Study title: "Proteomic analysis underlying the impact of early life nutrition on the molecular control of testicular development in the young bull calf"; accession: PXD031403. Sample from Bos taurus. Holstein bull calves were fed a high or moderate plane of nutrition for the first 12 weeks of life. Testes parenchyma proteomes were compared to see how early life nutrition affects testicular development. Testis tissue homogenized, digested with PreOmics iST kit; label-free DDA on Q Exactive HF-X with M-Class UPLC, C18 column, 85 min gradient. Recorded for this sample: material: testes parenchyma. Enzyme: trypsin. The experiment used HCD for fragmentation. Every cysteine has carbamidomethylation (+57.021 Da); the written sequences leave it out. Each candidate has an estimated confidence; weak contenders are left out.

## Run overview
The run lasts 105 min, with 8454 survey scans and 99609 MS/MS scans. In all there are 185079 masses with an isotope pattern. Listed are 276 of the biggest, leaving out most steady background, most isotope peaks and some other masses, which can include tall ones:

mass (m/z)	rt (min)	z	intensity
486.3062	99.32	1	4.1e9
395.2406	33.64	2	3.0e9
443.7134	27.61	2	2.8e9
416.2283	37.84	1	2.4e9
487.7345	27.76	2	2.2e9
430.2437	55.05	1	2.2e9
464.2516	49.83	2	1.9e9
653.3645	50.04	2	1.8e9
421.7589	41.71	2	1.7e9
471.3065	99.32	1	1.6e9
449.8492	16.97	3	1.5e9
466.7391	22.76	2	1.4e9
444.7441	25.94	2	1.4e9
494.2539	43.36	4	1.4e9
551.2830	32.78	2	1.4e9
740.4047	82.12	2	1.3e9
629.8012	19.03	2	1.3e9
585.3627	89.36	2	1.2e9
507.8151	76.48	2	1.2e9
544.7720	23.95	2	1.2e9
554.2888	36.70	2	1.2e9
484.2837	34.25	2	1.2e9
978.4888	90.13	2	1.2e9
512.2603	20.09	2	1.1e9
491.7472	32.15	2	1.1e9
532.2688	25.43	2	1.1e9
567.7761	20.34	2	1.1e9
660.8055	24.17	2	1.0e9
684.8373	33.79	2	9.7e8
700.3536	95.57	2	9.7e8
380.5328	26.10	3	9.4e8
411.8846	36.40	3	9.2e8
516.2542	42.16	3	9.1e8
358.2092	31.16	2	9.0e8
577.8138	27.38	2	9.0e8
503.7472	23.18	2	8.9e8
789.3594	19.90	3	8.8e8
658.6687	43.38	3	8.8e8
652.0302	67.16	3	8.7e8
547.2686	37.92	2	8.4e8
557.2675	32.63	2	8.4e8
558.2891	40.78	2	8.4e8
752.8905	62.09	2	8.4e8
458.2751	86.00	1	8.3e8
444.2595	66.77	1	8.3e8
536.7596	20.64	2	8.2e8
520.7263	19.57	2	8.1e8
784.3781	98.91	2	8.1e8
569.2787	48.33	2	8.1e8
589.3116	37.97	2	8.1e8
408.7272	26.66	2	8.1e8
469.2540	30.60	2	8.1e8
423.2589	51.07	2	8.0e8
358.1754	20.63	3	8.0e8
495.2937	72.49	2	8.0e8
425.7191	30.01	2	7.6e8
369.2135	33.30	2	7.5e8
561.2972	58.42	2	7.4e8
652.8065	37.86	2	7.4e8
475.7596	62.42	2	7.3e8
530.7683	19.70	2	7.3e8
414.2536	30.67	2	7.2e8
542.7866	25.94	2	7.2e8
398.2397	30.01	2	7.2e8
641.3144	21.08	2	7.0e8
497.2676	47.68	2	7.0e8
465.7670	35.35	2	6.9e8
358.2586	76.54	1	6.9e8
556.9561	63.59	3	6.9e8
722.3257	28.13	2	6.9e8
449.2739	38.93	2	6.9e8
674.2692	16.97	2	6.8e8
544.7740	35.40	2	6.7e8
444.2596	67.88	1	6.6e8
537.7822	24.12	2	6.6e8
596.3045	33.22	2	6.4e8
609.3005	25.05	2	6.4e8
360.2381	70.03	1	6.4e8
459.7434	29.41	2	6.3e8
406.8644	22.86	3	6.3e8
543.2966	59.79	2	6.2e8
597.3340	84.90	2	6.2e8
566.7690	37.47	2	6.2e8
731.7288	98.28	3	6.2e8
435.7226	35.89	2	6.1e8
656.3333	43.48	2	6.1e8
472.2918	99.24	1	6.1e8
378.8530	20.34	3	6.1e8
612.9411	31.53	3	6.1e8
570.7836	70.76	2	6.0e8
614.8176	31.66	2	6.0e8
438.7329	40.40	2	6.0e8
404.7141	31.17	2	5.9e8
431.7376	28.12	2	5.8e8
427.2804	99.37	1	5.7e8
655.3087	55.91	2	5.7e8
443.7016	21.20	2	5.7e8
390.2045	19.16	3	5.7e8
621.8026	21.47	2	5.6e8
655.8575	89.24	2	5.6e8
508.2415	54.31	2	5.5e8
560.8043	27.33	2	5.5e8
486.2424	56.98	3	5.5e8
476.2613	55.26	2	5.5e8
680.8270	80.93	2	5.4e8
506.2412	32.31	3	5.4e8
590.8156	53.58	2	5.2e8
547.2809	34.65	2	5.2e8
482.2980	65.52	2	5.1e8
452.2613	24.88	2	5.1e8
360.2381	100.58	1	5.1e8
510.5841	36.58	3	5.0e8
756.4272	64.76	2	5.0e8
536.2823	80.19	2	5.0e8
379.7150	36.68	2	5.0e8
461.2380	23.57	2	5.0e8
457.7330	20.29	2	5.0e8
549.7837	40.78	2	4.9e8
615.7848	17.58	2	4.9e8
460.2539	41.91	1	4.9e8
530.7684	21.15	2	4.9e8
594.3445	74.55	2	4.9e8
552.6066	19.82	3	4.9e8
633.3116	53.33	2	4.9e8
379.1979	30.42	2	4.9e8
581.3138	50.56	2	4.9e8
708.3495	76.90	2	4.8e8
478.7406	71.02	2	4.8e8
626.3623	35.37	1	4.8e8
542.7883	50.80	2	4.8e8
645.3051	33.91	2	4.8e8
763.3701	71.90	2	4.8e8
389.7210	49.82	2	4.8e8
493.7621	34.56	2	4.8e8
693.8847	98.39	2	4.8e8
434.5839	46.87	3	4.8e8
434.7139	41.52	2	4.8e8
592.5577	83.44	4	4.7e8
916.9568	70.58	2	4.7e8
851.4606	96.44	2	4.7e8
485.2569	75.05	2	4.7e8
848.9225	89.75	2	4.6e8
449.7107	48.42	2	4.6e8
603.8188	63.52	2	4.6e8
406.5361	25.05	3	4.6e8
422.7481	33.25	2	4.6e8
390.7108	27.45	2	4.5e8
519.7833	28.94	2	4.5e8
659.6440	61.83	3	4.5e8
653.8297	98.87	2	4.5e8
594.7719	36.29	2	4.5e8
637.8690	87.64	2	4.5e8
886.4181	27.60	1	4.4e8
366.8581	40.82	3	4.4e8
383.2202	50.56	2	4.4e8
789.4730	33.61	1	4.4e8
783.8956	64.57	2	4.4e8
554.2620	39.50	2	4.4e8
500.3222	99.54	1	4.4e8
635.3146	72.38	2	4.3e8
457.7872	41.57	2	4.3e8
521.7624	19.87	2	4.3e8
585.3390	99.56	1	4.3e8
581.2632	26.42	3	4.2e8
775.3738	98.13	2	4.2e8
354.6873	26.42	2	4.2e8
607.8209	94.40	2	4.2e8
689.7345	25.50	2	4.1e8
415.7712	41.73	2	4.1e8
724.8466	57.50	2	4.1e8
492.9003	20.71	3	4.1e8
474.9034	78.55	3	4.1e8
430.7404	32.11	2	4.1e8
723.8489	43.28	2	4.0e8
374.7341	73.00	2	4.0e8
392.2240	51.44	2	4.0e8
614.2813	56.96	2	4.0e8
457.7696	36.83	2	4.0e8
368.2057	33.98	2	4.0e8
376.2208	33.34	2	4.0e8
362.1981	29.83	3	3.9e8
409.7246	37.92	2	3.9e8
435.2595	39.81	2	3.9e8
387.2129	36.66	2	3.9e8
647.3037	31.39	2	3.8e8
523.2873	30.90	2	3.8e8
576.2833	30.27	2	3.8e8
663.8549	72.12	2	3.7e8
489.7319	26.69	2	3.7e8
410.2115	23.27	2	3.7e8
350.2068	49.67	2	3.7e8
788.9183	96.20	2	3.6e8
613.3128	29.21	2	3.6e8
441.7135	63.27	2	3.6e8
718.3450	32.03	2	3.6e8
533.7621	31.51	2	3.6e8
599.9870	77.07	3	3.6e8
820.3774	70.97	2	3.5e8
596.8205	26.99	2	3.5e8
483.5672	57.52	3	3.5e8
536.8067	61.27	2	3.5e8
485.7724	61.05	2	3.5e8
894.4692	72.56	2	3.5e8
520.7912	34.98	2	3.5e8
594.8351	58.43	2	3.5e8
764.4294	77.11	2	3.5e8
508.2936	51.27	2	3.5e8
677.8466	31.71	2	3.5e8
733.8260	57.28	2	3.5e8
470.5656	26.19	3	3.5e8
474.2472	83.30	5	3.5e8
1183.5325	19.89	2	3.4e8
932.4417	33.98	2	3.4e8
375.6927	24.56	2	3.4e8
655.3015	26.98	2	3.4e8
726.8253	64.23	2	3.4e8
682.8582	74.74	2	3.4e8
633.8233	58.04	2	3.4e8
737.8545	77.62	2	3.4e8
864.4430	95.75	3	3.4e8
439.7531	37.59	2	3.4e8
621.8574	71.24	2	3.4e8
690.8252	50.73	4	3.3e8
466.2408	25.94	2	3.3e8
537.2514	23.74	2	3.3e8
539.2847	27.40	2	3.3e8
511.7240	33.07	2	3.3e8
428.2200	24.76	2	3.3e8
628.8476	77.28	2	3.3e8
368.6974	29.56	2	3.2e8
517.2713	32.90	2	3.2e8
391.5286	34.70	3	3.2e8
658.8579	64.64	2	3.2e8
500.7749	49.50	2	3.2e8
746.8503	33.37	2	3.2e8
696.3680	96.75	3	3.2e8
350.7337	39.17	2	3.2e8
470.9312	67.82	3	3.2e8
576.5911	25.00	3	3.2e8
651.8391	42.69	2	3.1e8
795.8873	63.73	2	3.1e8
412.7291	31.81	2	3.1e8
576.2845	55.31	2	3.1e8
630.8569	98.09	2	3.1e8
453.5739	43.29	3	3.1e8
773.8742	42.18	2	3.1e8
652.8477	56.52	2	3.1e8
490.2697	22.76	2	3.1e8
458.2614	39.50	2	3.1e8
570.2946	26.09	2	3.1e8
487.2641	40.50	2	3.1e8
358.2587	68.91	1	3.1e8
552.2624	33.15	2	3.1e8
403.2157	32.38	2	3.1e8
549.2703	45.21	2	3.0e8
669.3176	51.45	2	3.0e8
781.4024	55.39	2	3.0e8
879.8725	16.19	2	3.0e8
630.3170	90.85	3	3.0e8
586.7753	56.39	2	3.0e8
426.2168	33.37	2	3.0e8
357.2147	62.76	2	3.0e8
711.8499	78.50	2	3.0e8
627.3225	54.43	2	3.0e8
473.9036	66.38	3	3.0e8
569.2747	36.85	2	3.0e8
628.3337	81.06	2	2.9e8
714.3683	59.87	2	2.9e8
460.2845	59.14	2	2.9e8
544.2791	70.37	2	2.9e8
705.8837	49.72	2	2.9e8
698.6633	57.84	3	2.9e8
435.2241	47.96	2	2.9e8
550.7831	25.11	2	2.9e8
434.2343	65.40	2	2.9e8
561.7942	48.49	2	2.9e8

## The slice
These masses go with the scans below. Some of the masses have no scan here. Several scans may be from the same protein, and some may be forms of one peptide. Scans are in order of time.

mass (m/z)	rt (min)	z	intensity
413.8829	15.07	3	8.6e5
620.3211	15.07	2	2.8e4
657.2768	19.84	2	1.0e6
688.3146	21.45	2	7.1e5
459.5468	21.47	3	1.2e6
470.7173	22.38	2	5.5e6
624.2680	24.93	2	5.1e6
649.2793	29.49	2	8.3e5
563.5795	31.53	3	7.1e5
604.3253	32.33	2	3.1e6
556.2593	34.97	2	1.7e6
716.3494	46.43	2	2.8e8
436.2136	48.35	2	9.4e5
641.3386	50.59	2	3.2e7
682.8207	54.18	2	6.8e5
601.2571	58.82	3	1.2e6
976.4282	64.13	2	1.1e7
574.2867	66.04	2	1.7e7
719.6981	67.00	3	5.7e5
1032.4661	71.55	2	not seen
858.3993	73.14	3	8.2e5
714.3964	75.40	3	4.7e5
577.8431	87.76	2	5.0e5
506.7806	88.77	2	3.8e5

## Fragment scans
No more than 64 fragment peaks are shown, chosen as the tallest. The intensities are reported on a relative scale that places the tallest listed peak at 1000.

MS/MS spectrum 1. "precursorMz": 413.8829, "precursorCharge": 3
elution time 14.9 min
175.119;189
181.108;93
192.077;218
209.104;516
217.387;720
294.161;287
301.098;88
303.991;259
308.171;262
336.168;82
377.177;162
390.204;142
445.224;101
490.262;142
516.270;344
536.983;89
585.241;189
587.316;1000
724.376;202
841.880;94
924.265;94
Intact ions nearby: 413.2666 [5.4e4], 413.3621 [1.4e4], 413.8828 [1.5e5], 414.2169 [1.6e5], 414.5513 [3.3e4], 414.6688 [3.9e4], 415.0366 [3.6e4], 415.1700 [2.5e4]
Candidates, best first:
#1 AHVAHHPISDR | 0.99
Protein: MHC class I antigen (A0A7S6SP71)
Fragment ions: 175.12: y1 | 377.18: y3 | 490.26: y4 | 587.32: y5 | 294.16: y5++ | 724.38: y6 | 390.20: y10+++ | 209.10: b2 | 308.17: b3 | 516.27: b5 | 181.11: a2

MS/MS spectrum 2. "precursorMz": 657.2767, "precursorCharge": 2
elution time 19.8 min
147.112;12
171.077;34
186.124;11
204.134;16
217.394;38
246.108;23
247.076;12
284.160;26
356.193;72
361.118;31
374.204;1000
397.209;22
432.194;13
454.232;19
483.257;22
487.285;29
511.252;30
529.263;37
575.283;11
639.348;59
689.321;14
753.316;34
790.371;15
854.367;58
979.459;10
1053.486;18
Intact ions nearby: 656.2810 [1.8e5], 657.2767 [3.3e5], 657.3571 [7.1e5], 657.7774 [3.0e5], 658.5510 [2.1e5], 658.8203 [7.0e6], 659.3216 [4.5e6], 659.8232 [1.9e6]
Candidates, best first:
#1 MDNVTGGM[Oxidation]ETSR | 0.90
Protein: Collectin-12 (COLEC12, A6QP79)
Fragment ions: 753.32: y7 | 854.37: y8 | 247.08: b2 | 361.12: b3 | 689.32: y7-CH4SO | 790.37: y8-CH4SO

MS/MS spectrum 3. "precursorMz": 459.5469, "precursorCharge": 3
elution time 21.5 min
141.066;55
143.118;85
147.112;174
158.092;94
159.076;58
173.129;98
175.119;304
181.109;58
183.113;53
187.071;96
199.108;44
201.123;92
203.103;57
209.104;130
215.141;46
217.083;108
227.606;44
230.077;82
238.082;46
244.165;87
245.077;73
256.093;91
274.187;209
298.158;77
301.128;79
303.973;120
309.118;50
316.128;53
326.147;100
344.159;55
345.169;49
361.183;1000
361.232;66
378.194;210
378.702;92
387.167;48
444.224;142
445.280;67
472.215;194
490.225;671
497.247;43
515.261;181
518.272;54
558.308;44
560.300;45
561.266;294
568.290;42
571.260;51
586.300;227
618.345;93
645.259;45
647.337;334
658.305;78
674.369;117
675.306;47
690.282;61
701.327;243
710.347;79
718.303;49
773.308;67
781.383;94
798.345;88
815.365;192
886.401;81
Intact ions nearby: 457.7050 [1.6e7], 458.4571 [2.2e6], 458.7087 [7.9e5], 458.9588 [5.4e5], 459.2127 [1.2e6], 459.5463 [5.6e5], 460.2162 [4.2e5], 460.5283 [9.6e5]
Candidates, best first:
#1 KWEAADNAEGER via the M+1 peak | 0.99
Protein: MHC class I antigen (A0A7S6SP71)
Fragment ions: 175.12: y1 | 361.18: y3 | 490.23: y4 | 561.27: y5 | 675.31: y6 | 158.09: b2++ | 444.22: b3 | 515.26: b4 | 586.30: b5 | 701.33: b6 | 815.37: b7 | 886.40: b8 | 344.16: y3-NH3 | 472.22: y4-H2O | 773.31: y7-NH3 | 298.16: b2-NH3 | 497.25: b4-H2O | 568.29: b5-H2O | 798.35: b7-NH3 | 159.08: internal AD-CO | 187.07: internal AD | 230.08: internal DN | 316.13: internal WE | 387.17: internal WEA

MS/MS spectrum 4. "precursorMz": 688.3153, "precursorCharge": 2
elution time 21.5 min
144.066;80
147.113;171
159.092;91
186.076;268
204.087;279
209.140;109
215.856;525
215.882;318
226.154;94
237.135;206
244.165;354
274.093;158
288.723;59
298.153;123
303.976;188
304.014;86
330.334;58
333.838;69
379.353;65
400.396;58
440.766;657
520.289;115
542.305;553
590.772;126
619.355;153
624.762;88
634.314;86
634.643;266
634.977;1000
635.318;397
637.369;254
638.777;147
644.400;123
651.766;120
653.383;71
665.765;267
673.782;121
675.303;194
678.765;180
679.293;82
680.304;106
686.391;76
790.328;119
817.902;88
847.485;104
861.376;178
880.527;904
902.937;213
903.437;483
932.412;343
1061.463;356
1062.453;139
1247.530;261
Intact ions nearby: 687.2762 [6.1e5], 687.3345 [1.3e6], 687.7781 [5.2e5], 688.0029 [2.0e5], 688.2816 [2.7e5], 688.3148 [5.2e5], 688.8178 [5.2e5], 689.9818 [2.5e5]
Candidates, best first:
#1 KWEAADNAEGER | 0.90
Protein: MHC class I antigen (A0A7S6SP71)
Fragment ions: 675.30: y6 | 790.33: y7 | 861.38: y8 | 932.41: y9 | 1061.46: y10 | 1247.53: y11 | 298.15: b2-NH3 | 159.09: W immonium

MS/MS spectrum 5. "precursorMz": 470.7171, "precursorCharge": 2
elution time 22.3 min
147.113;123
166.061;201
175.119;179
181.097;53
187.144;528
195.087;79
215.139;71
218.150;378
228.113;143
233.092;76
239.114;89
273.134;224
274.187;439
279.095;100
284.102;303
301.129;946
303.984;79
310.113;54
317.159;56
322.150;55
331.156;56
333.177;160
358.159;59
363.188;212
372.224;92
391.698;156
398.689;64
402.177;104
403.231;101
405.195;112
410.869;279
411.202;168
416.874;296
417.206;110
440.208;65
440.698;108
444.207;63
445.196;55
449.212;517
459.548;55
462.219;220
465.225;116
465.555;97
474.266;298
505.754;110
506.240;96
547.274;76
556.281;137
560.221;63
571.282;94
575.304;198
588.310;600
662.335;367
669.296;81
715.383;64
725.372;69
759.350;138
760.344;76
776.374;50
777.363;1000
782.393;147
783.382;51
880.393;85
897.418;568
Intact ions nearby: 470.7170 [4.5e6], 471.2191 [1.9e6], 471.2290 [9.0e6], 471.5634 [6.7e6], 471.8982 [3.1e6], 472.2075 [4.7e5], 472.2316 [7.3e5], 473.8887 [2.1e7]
Candidates, best first:
#1 SLDYEDAK | 0.90
Protein: a variant or close relative of PCDHGA8 protein (PCDHGA8, A5PKJ8)
Fragment ions: 147.11: y1 | 218.15: y2 | 333.18: y3 | 462.22: y4 | 444.21: y4-H2O | 445.20: y4-NH3

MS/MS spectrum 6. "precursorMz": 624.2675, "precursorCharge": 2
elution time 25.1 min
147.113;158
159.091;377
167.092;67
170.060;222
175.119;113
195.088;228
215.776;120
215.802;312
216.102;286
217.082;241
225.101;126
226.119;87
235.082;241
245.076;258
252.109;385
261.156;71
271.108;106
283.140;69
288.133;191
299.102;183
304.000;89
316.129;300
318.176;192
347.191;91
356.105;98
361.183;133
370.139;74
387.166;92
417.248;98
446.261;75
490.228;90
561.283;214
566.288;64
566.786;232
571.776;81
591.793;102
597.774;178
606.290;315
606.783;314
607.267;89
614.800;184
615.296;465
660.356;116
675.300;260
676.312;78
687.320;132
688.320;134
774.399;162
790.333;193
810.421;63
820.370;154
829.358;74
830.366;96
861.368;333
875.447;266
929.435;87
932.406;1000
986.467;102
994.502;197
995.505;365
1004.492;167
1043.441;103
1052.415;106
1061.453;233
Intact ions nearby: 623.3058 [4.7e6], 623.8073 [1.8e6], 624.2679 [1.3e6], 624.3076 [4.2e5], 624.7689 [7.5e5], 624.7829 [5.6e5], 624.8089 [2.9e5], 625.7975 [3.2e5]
Compared with scan 4, the neutral mass is about 128.10 Da lighter. The peaks in common include scan 4's y6, y7, y8, y9 and y10.
Candidates, best first:
#1 WEAADNAEGER | 0.99
Protein: MHC class I antigen (A0A7S6SP71)
Fragment ions: 175.12: y1 | 361.18: y3 | 490.23: y4 | 675.30: y6 | 790.33: y7 | 861.37: y8 | 932.41: y9 | 1061.45: y10 | 316.13: b2 | 387.17: b3 | 1043.44: y10-H2O | 288.13: a2 | 159.09: W immonium

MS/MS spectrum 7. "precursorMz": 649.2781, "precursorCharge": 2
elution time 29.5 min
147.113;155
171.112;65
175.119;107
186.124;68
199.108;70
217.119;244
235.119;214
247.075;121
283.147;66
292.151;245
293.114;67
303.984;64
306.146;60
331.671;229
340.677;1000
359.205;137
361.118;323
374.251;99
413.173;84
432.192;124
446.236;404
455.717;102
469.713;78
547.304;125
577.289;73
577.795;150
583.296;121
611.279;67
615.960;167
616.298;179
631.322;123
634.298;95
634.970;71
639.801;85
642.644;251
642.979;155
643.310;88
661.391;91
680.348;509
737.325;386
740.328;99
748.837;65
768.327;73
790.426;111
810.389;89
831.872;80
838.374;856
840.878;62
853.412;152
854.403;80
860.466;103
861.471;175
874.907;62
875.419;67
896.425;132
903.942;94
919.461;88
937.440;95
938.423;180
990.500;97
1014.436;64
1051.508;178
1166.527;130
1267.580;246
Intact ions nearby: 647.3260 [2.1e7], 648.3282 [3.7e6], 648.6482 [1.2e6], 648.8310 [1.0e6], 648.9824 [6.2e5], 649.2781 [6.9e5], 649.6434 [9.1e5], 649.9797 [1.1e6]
Relative to scan 2, this peptide measures about 16.00 Da lighter. The peaks in common include that scan's b2 and b3. Shifted by that mass: scan 2's y7 to 737.33, y8 to 838.37.
Candidates, best first:
#1 MDNVTGGMETSR | 0.99
Protein: Collectin-12 (COLEC12, A6QP79)
Fragment ions: 175.12: y1 | 737.33: y7 | 838.37: y8 | 937.44: y9 | 247.08: b2 | 361.12: b3
Probably mixed in: TPESSHEGLITDPHSPSR [z=3] - 199.11: b2 | 359.21: y3 | 446.24: y4 | 583.30: y5 | 680.35: y6 | 896.43: y8 | 938.42: b9 | 1051.51: b10 | 1267.58: b12

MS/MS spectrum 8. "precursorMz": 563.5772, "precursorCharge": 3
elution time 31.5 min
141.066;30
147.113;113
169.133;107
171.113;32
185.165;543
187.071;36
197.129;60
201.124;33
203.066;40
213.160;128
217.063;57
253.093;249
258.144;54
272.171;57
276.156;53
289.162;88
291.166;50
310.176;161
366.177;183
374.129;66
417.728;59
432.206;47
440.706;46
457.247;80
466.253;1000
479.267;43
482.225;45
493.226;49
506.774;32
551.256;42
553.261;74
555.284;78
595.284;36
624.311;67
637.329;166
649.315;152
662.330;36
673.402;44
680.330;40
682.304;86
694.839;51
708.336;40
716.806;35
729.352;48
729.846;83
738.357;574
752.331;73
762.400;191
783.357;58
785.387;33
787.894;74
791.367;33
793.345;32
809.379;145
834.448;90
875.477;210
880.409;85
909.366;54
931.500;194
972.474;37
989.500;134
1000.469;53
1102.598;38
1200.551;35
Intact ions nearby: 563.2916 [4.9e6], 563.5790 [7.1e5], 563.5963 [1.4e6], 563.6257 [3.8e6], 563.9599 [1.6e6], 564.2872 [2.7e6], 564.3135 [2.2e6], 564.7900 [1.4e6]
Candidates, best first: unassigned

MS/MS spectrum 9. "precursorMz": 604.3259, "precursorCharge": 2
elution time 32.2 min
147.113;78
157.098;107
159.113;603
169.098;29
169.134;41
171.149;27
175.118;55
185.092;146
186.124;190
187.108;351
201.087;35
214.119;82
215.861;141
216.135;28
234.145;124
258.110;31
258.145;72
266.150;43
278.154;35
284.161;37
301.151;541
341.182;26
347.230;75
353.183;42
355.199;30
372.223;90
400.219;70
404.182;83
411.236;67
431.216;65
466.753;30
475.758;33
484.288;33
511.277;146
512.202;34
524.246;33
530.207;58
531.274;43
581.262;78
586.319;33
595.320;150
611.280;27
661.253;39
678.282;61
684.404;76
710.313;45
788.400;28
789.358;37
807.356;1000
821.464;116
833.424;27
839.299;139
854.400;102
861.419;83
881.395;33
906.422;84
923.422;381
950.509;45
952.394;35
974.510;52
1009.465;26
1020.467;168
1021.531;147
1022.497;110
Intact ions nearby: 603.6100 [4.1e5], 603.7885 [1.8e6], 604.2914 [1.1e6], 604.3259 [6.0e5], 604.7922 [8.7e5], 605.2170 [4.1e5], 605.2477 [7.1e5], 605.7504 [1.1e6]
Candidates, best first:
#1 SVAEHSLHLSK | 0.99
Protein: Peroxiredoxin-4 (PRDX4, Q9BGI2)
Fragment ions: 147.11: y1 | 234.15: y2 | 347.23: y3 | 484.29: y4 | 684.40: y6 | 821.46: y7 | 411.24: y7++ | 950.51: y8 | 475.76: y8++ | 511.28: y9++ | 187.11: b2 | 258.15: b3 | 524.25: b5 | 611.28: b6 | 861.42: b8 | 431.22: b8++ | 974.51: b9 | 531.27: b10++ | 216.14: y2-H2O | 466.75: y8-H2O++ | 169.10: b2-H2O | 159.11: a2 | 833.42: a8 | 595.32: precursor-H2O++

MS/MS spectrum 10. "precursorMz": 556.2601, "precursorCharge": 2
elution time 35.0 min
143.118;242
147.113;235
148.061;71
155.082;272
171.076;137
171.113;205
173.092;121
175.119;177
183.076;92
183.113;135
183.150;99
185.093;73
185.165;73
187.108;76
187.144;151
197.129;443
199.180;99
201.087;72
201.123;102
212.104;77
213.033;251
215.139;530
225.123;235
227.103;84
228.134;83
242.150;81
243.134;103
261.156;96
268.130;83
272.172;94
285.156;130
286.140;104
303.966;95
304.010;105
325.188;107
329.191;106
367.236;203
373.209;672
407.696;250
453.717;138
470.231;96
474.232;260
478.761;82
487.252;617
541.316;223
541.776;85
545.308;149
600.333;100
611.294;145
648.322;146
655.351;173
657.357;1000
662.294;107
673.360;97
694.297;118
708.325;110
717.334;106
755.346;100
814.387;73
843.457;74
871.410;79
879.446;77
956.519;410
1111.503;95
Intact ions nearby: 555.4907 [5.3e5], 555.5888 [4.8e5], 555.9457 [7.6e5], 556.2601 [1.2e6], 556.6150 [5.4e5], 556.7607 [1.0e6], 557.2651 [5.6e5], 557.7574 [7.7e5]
Candidates, best first:
#1 QEGGPGEQGPR | 0.90
Protein: SHC SH2 domain-binding protein 1 (SHCBP1, A0AAA9S859)
Fragment ions: 175.12: y1 | 272.17: y2 | 329.19: y3

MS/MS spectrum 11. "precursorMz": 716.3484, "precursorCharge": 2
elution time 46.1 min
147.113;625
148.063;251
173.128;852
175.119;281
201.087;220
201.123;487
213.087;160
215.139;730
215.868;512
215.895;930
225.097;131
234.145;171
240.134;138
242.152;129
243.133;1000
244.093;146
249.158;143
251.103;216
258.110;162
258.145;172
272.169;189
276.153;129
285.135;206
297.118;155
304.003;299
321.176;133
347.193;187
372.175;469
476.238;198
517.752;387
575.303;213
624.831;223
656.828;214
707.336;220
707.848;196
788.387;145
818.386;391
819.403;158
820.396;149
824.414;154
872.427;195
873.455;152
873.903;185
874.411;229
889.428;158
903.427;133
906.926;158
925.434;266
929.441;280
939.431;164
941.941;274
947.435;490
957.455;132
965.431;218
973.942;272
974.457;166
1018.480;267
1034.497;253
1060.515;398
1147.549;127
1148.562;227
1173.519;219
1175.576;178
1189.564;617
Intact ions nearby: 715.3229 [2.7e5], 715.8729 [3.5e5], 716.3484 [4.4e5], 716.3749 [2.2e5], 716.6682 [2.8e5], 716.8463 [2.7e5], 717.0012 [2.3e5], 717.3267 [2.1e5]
Candidates, best first:
#1 IEELENEVEEAK | 0.95
Protein: Centromere protein H (CENPH, Q3T0L1)
Fragment ions: 147.11: y1 | 347.19: y3 | 476.24: y4 | 575.30: y5 | 818.39: y7 | 947.44: y8 | 1060.52: y9 | 1189.56: y10 | 243.13: b2 | 372.18: b3 | 201.12: y2-NH3 | 939.43: b8-NH3 | 215.14: a2 | 707.34: precursor-H2O++

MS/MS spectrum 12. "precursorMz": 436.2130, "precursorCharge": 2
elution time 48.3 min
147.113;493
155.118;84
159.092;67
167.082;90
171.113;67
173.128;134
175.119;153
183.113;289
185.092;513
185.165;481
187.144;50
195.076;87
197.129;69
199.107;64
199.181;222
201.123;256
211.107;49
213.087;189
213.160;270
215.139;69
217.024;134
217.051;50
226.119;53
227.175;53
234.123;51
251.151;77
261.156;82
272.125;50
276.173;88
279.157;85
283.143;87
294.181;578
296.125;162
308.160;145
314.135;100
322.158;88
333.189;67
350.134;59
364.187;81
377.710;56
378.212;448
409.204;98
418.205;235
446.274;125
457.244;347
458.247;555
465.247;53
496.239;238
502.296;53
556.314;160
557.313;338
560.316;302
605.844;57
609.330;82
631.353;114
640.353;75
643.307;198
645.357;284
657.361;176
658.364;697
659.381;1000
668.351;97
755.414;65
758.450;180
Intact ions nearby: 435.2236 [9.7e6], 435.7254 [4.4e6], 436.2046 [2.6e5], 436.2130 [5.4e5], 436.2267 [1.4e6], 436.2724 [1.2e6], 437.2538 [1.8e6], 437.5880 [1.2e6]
Candidates, best first:
#1 EVFSDFK | 0.98
Protein: Ubiquitin conjugation factor E4 (UBE4B, A6QNS2)
Fragment ions: 147.11: y1 | 294.18: y2 | 409.20: y3 | 496.24: y4 | 643.31: y5 | 322.16: y5++ | 276.17: y2-H2O | 211.11: b2-H2O | 201.12: a2
Probably mixed in: IVVNLTGR [z=2] - 175.12: y1 | 213.16: b2 | 333.19: y3 | 446.27: y4 | 560.32: y5 | 659.38: y6 | 758.45: y7

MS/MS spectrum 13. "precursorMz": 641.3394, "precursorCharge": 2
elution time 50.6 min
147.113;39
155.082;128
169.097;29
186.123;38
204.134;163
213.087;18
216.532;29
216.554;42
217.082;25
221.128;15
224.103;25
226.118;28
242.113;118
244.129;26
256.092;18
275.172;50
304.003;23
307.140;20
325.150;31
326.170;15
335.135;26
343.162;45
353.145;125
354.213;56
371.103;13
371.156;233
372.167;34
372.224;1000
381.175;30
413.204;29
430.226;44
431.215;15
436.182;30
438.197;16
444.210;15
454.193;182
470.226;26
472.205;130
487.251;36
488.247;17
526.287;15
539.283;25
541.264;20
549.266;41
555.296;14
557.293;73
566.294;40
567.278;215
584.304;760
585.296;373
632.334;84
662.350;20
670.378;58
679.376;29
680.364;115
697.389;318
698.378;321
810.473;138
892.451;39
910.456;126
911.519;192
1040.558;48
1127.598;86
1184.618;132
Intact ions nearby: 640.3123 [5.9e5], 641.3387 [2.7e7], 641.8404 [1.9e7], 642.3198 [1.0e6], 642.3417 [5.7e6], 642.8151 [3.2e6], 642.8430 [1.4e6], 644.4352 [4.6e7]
Candidates, best first:
#1 PGSETIIPDPAGK | 0.99
Protein: Peroxiredoxin-4 (PRDX4, Q9BGI2)
Fragment ions: 147.11: y1 | 204.13: y2 | 275.17: y3 | 372.22: y4 | 487.25: y5 | 584.30: y6 | 697.39: y7 | 810.47: y8 | 911.52: y9 | 1040.56: y10 | 1127.60: y11 | 1184.62: y12 | 155.08: b2 | 242.11: b3 | 371.16: b4 | 472.21: b5 | 698.38: b7 | 910.46: b9 | 186.12: y2-H2O | 354.21: y4-H2O | 470.23: y5-NH3 | 566.29: y6-H2O | 679.38: y7-H2O | 555.30: y11-H2O++ | 224.10: b3-H2O | 353.15: b4-H2O | 454.19: b5-H2O | 567.28: b6-H2O | 680.36: b7-H2O | 343.16: a4 | 444.21: a5 | 670.38: a7 | 632.33: precursor-H2O++ | 169.10: internal PA | 213.09: internal PD | 217.08: internal SE | 226.12: internal PAG | 326.17: internal IPD | 381.18: internal PDPA | 431.22: internal SETI | 438.20: internal PDPAG

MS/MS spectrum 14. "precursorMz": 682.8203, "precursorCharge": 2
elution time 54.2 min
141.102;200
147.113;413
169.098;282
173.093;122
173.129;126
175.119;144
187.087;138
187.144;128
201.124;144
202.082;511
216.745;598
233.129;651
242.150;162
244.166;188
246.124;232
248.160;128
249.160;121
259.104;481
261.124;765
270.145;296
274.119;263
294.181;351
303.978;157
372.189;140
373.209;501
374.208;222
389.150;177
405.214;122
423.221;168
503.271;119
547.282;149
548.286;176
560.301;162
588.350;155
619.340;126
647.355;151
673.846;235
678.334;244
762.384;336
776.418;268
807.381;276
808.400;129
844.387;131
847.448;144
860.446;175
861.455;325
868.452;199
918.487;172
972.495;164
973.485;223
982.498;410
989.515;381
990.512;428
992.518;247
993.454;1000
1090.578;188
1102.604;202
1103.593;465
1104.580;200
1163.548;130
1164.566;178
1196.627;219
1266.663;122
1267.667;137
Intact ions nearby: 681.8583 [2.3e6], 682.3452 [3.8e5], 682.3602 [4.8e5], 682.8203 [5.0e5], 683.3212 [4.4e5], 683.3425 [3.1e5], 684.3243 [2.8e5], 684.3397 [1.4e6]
Candidates, best first:
#1 NSGIWESSELDK | 0.99
Protein: Rho guanine nucleotide exchange factor 11 (ARHGEF11, A0A3Q1LNE2)
Fragment ions: 147.11: y1 | 678.33: y6 | 807.38: y7 | 993.45: y8 | 1163.55: y10 | 202.08: b2 | 259.10: b3 | 372.19: b4

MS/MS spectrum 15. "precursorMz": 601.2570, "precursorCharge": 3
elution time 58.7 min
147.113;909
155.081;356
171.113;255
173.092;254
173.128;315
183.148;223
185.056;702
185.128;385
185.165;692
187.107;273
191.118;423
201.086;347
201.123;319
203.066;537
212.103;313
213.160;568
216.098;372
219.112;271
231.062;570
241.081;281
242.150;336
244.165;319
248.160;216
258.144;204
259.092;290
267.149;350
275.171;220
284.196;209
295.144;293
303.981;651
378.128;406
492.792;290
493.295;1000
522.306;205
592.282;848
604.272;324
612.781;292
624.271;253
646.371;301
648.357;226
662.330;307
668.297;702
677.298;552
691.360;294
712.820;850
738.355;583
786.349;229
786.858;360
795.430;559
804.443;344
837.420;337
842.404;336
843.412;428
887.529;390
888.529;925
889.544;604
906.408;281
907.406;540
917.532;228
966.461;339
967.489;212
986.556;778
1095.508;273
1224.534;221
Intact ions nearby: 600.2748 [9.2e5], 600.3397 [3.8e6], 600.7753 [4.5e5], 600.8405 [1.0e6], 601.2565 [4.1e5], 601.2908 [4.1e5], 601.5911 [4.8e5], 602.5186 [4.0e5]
Candidates, best first:
#1 DDFAEEEEVHSFGYK | 0.99
Protein: Collectin-12 (COLEC12, A6QP79)
Fragment ions: 147.11: y1 | 738.36: y6 | 837.42: y7 | 966.46: y8 | 1095.51: y9 | 1224.53: y10 | 612.78: y10++ | 677.30: y11++ | 712.82: y12++ | 786.35: y13++ | 231.06: b2 | 378.13: b3 | 604.27: y10-NH3++ | 668.30: y11-H2O++ | 203.07: a2 | 786.86: y13++ isotope

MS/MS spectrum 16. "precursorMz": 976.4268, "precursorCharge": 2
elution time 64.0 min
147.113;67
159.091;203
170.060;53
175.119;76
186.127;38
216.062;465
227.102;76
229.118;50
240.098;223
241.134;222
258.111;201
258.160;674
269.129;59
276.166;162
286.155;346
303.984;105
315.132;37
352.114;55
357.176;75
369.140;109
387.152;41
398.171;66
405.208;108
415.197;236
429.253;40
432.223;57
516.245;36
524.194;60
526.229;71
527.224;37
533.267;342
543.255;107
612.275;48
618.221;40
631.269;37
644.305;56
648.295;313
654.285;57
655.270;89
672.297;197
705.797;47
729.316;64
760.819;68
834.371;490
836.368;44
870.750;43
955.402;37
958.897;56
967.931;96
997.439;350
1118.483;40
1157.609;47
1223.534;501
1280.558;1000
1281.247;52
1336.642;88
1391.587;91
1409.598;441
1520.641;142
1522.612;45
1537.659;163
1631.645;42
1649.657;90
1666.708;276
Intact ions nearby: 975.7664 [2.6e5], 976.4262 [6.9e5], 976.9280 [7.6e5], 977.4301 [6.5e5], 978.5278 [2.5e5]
Candidates, best first:
#1 WVEQEGPEYWDQETR | 0.99
Protein: MHC class I antigen (A0A7S6SP71)
Fragment ions: 175.12: y1 | 276.17: y2 | 405.21: y3 | 533.27: y4 | 648.30: y5 | 834.37: y6 | 997.44: y7 | 1223.53: y9 | 612.28: y9++ | 1280.56: y10 | 1409.60: y11 | 1537.66: y12 | 1666.71: y13 | 286.16: b2 | 415.20: b3 | 543.26: b4 | 672.30: b5 | 729.32: b6 | 955.40: b8 | 1118.48: b9 | 516.25: y4-NH3 | 631.27: y5-NH3 | 1391.59: y11-H2O | 1520.64: y12-NH3 | 760.82: y12-NH3++ | 1649.66: y13-NH3 | 526.23: b4-NH3 | 654.29: b5-H2O | 655.27: b5-NH3 | 258.16: a2 | 644.31: a5 | 227.10: internal PE | 229.12: internal VE | 315.13: internal QEG | 357.18: internal VEQ | 369.14: internal EQE-H2O | 387.15: internal EQE | 159.09: W immonium

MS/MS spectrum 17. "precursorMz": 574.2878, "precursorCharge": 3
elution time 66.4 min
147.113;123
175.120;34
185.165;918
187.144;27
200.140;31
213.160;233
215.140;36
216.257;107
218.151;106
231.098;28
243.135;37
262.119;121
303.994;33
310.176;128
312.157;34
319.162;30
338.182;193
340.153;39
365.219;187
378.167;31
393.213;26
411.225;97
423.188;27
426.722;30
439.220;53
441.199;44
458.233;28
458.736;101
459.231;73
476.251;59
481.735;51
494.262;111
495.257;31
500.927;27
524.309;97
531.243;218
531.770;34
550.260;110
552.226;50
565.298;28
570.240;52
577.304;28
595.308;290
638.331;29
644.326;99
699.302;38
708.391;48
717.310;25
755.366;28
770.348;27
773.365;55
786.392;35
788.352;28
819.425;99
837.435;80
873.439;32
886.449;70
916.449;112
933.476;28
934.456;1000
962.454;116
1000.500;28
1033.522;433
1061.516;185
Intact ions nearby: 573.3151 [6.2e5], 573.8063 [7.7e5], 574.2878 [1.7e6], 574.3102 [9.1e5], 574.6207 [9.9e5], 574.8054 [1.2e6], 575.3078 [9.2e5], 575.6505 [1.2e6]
Candidates, best first:
#1 YGPQFTLQHVPDYR | 0.90
Protein: PCDHGA8 protein (PCDHGA8, A5PKJ8)
Fragment ions: 175.12: y1 | 338.18: y2 | 550.26: y4 | 786.39: y6 | 638.33: y10++ | 500.93: y12+++ | 577.30: b10-H2O++
Probably mixed in: FNLEIPDDGK [z=2] - 147.11: y1 | 262.12: b2 | 319.16: y3 | 531.24: y5 | 644.33: y6 | 773.37: y7 | 886.45: y8 | 1000.50: y9

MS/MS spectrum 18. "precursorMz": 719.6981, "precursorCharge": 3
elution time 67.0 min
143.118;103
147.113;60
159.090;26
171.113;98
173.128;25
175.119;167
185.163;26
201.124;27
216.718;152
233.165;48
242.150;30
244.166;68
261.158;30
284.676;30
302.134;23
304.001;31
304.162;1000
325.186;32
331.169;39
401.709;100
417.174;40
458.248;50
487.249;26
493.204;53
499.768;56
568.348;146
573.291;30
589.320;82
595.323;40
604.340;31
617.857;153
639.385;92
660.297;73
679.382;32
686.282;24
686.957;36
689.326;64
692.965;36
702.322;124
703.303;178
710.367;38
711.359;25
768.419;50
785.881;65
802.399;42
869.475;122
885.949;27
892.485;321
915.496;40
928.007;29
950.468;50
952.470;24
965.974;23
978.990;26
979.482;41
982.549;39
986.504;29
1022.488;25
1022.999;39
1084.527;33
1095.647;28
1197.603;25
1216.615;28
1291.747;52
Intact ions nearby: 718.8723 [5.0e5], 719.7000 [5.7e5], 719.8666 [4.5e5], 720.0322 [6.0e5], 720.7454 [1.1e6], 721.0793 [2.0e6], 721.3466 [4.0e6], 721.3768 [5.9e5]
Candidates, best first:
#1 LSGSGRELGEYGLQAYTEVK | 0.90
Protein: Aldehyde dehydrogenase, mitochondrial (ALDH2, P20000)
Fragment ions: 147.11: y1 | 710.37: y6 | 950.47: y17++ | 978.99: y18++ | 1022.49: y19++ | 201.12: b2 | 986.50: b10 | 173.13: a2

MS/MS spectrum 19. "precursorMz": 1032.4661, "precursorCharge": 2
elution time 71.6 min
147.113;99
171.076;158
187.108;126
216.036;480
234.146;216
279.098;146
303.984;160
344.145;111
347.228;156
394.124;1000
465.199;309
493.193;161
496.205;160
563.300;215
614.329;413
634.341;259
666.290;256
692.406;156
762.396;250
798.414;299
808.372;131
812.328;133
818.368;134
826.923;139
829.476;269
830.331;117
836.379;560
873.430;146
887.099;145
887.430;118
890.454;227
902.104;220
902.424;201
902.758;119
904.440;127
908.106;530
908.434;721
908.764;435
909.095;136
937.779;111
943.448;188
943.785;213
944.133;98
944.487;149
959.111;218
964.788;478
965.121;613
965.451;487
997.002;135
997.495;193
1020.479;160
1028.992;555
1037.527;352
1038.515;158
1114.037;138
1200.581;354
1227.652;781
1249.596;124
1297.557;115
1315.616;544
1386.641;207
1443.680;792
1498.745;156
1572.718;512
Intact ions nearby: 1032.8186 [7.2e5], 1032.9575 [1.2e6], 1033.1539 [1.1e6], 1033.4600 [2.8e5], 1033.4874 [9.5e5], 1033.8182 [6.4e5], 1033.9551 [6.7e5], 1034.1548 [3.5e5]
Candidates, best first:
#1 YDDVEGANYFQQASELSK | 0.99
Protein: NADH-ubiquinone oxidoreductase 75 kDa subunit, mitochondrial (NDUFS1, P15690)
Fragment ions: 147.11: y1 | 234.15: y2 | 347.23: y3 | 563.30: y5 | 634.34: y6 | 762.40: y7 | 890.45: y8 | 1037.53: y9 | 1200.58: y10 | 279.10: b2 | 394.12: b3 | 493.19: b4 | 873.43: y8-NH3 | 465.20: a4 | 344.15: internal DVE

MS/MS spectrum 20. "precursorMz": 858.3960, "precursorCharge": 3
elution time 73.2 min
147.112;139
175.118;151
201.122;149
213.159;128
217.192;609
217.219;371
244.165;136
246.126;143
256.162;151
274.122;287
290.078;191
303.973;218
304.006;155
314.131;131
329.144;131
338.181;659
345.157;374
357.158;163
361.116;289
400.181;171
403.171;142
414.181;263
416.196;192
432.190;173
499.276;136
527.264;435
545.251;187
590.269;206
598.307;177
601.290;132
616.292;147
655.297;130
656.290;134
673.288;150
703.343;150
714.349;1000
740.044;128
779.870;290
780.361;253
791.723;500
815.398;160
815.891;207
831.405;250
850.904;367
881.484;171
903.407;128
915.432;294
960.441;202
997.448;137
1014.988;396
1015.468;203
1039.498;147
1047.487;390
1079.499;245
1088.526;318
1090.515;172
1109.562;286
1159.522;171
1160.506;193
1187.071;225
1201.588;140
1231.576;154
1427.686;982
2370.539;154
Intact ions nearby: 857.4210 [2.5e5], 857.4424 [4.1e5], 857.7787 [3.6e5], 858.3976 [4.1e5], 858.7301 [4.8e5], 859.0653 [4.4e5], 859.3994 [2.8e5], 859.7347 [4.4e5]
Candidates, best first:
#1 AALCEAQEAAMPEIQEQIHDYR | 0.99
Protein: Rho guanine nucleotide exchange factor 11 (ARHGEF11, A0A3Q1LNE2)
Fragment ions: 175.12: y1 | 338.18: y2 | 590.27: y4 | 703.34: y5 | 831.41: y6 | 960.44: y7 | 1088.53: y8 | 1201.59: y9 | 601.29: y9++ | 1427.69: y11 | 714.35: y11++ | 779.87: y12++ | 815.40: y13++ | 850.90: y14++ | 915.43: y15++ | 1014.99: y17++ | 1079.50: y18++ | 1159.52: y19++ | 256.16: b3 | 416.20: b4 | 1015.47: b10 | 997.45: b10-H2O | 246.13: internal LC-CO | 274.12: internal LC | 290.08: internal CE | 329.14: internal EAQ | 345.16: internal ALC | 361.12: internal CEA | 400.18: internal AQEA

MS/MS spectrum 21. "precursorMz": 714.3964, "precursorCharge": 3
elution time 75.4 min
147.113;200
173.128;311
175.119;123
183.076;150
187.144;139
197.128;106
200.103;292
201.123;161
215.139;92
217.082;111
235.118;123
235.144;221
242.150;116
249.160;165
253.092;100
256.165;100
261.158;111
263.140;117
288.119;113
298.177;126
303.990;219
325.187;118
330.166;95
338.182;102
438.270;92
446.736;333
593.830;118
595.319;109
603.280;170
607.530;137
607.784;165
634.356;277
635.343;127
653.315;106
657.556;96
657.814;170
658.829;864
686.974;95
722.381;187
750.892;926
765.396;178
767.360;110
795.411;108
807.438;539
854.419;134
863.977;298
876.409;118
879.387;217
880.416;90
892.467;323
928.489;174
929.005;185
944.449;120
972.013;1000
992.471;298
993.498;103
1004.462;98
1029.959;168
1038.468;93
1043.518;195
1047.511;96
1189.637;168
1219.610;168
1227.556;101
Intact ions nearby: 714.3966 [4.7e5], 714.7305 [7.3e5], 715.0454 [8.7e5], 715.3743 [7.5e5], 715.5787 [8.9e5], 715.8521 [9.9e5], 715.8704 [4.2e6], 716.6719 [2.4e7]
Candidates, best first:
#1 IQQALTSPLPVTPPLEGSHR | 0.90
Protein: Phosphatase and actin regulator 4 (PHACTR4, F1MCY2)
Fragment ions: 175.12: y1 | 795.41: y7 | 892.47: y8 | 446.74: y8++ | 1189.64: y11 | 595.32: y11++ | 242.15: b2

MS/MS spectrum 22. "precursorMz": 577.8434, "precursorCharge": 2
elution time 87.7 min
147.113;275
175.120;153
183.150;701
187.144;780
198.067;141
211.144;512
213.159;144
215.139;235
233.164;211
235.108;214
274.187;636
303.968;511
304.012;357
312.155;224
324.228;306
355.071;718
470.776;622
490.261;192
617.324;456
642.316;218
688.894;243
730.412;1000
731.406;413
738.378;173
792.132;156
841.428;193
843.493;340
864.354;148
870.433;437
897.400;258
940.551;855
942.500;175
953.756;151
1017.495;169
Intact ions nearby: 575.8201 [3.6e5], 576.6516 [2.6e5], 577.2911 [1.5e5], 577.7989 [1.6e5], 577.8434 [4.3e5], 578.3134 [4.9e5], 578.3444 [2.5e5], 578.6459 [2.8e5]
Candidates, best first:
#1 TLPILLDDVR | 0.99
Protein: Soluble scavenger receptor cysteine-rich domain-containing protein SSC5D (HHIPL1, F1MI35)
Fragment ions: 175.12: y1 | 274.19: y2 | 617.32: y5 | 730.41: y6 | 843.49: y7 | 940.55: y8 | 470.78: y8++ | 215.14: b2 | 187.14: a2 | 183.15: internal LP-CO | 211.14: internal LP | 324.23: internal LPI

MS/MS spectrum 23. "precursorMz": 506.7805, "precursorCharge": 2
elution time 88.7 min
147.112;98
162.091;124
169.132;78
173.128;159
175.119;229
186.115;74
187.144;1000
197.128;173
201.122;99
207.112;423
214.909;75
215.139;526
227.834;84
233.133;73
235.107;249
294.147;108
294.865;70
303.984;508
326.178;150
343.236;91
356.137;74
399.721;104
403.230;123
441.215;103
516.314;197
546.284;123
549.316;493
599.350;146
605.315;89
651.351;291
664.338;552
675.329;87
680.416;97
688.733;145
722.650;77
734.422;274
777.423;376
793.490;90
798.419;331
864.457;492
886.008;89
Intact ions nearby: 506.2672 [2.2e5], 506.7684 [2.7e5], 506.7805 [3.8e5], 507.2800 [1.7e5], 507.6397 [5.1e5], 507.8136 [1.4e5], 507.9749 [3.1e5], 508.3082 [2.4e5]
Candidates, best first:
#1 TIFPLFM[Oxidation]K | 0.99
Protein: Beta-catenin-like protein 1 (CTNNBL1, O62703)
Fragment ions: 147.11: y1 | 294.15: y2 | 441.22: y3 | 651.35: y5 | 326.18: y5++ | 798.42: y6 | 215.14: b2 | 734.42: y6-CH4SO | 197.13: b2-H2O | 187.14: a2

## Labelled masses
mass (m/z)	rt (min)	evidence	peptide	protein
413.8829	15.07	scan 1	AHVAHHPISDR	MHC class I antigen (A0A7S6SP71)
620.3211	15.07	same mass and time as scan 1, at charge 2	AHVAHHPISDR	MHC class I antigen (A0A7S6SP71)
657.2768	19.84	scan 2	MDNVTGGM[Oxidation]ETSR	COLEC12
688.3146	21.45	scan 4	KWEAADNAEGER	MHC class I antigen (A0A7S6SP71)
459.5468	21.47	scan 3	KWEAADNAEGER via the M+1 peak	MHC class I antigen (A0A7S6SP71)
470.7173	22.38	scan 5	SLDYEDAK	a variant or close relative of PCDHGA8
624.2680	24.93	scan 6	WEAADNAEGER	MHC class I antigen (A0A7S6SP71)
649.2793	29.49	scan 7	MDNVTGGMETSR	COLEC12
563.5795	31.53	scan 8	unlabelled	-
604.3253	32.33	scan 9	SVAEHSLHLSK	PRDX4
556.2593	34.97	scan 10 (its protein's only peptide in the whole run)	QEGGPGEQGPR	SHCBP1 (rests on one peptide)
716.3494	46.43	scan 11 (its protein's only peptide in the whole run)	IEELENEVEEAK	CENPH (rests on one peptide)
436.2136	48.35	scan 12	EVFSDFK	UBE4B
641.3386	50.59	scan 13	PGSETIIPDPAGK	PRDX4
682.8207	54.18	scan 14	NSGIWESSELDK	ARHGEF11
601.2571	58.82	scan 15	DDFAEEEEVHSFGYK	COLEC12
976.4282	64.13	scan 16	WVEQEGPEYWDQETR	MHC class I antigen (A0A7S6SP71)
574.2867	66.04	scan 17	YGPQFTLQHVPDYR	PCDHGA8
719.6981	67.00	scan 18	LSGSGRELGEYGLQAYTEVK	ALDH2
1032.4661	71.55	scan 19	YDDVEGANYFQQASELSK	NDUFS1
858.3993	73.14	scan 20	AALCEAQEAAMPEIQEQIHDYR	ARHGEF11
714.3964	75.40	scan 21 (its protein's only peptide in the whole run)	IQQALTSPLPVTPPLEGSHR	PHACTR4 (rests on one peptide)
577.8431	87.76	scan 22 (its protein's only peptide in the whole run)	TLPILLDDVR	HHIPL1 (rests on one peptide)
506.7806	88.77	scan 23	TIFPLFM[Oxidation]K	CTNNBL1

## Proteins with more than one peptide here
- Scans 1, 3, 4, 6 and 16: 4 peptides of MHC class I antigen (A0A7S6SP71). These scans cover residues 72-86, 167-178 and 208-218 of its 357 residues.
- Scans 2, 7 and 15: 2 peptides of Collectin-12 (COLEC12, A6QP79). These scans cover residues 3-17 and 65-76 of its 742 residues.
- Scans 5 and 17: 2 peptides of PCDHGA8 protein (PCDHGA8, A5PKJ8) or of its close relatives.
- Scans 9 and 13: 2 peptides of Peroxiredoxin-4 (PRDX4, Q9BGI2). These scans cover residues 71-81 and 254-266 of its 274 residues.
- Scans 14 and 20: 2 peptides of Rho guanine nucleotide exchange factor 11 (ARHGEF11, A0A3Q1LNE2). These scans cover residues 438-459 and 1333-1344 of its 1560 residues.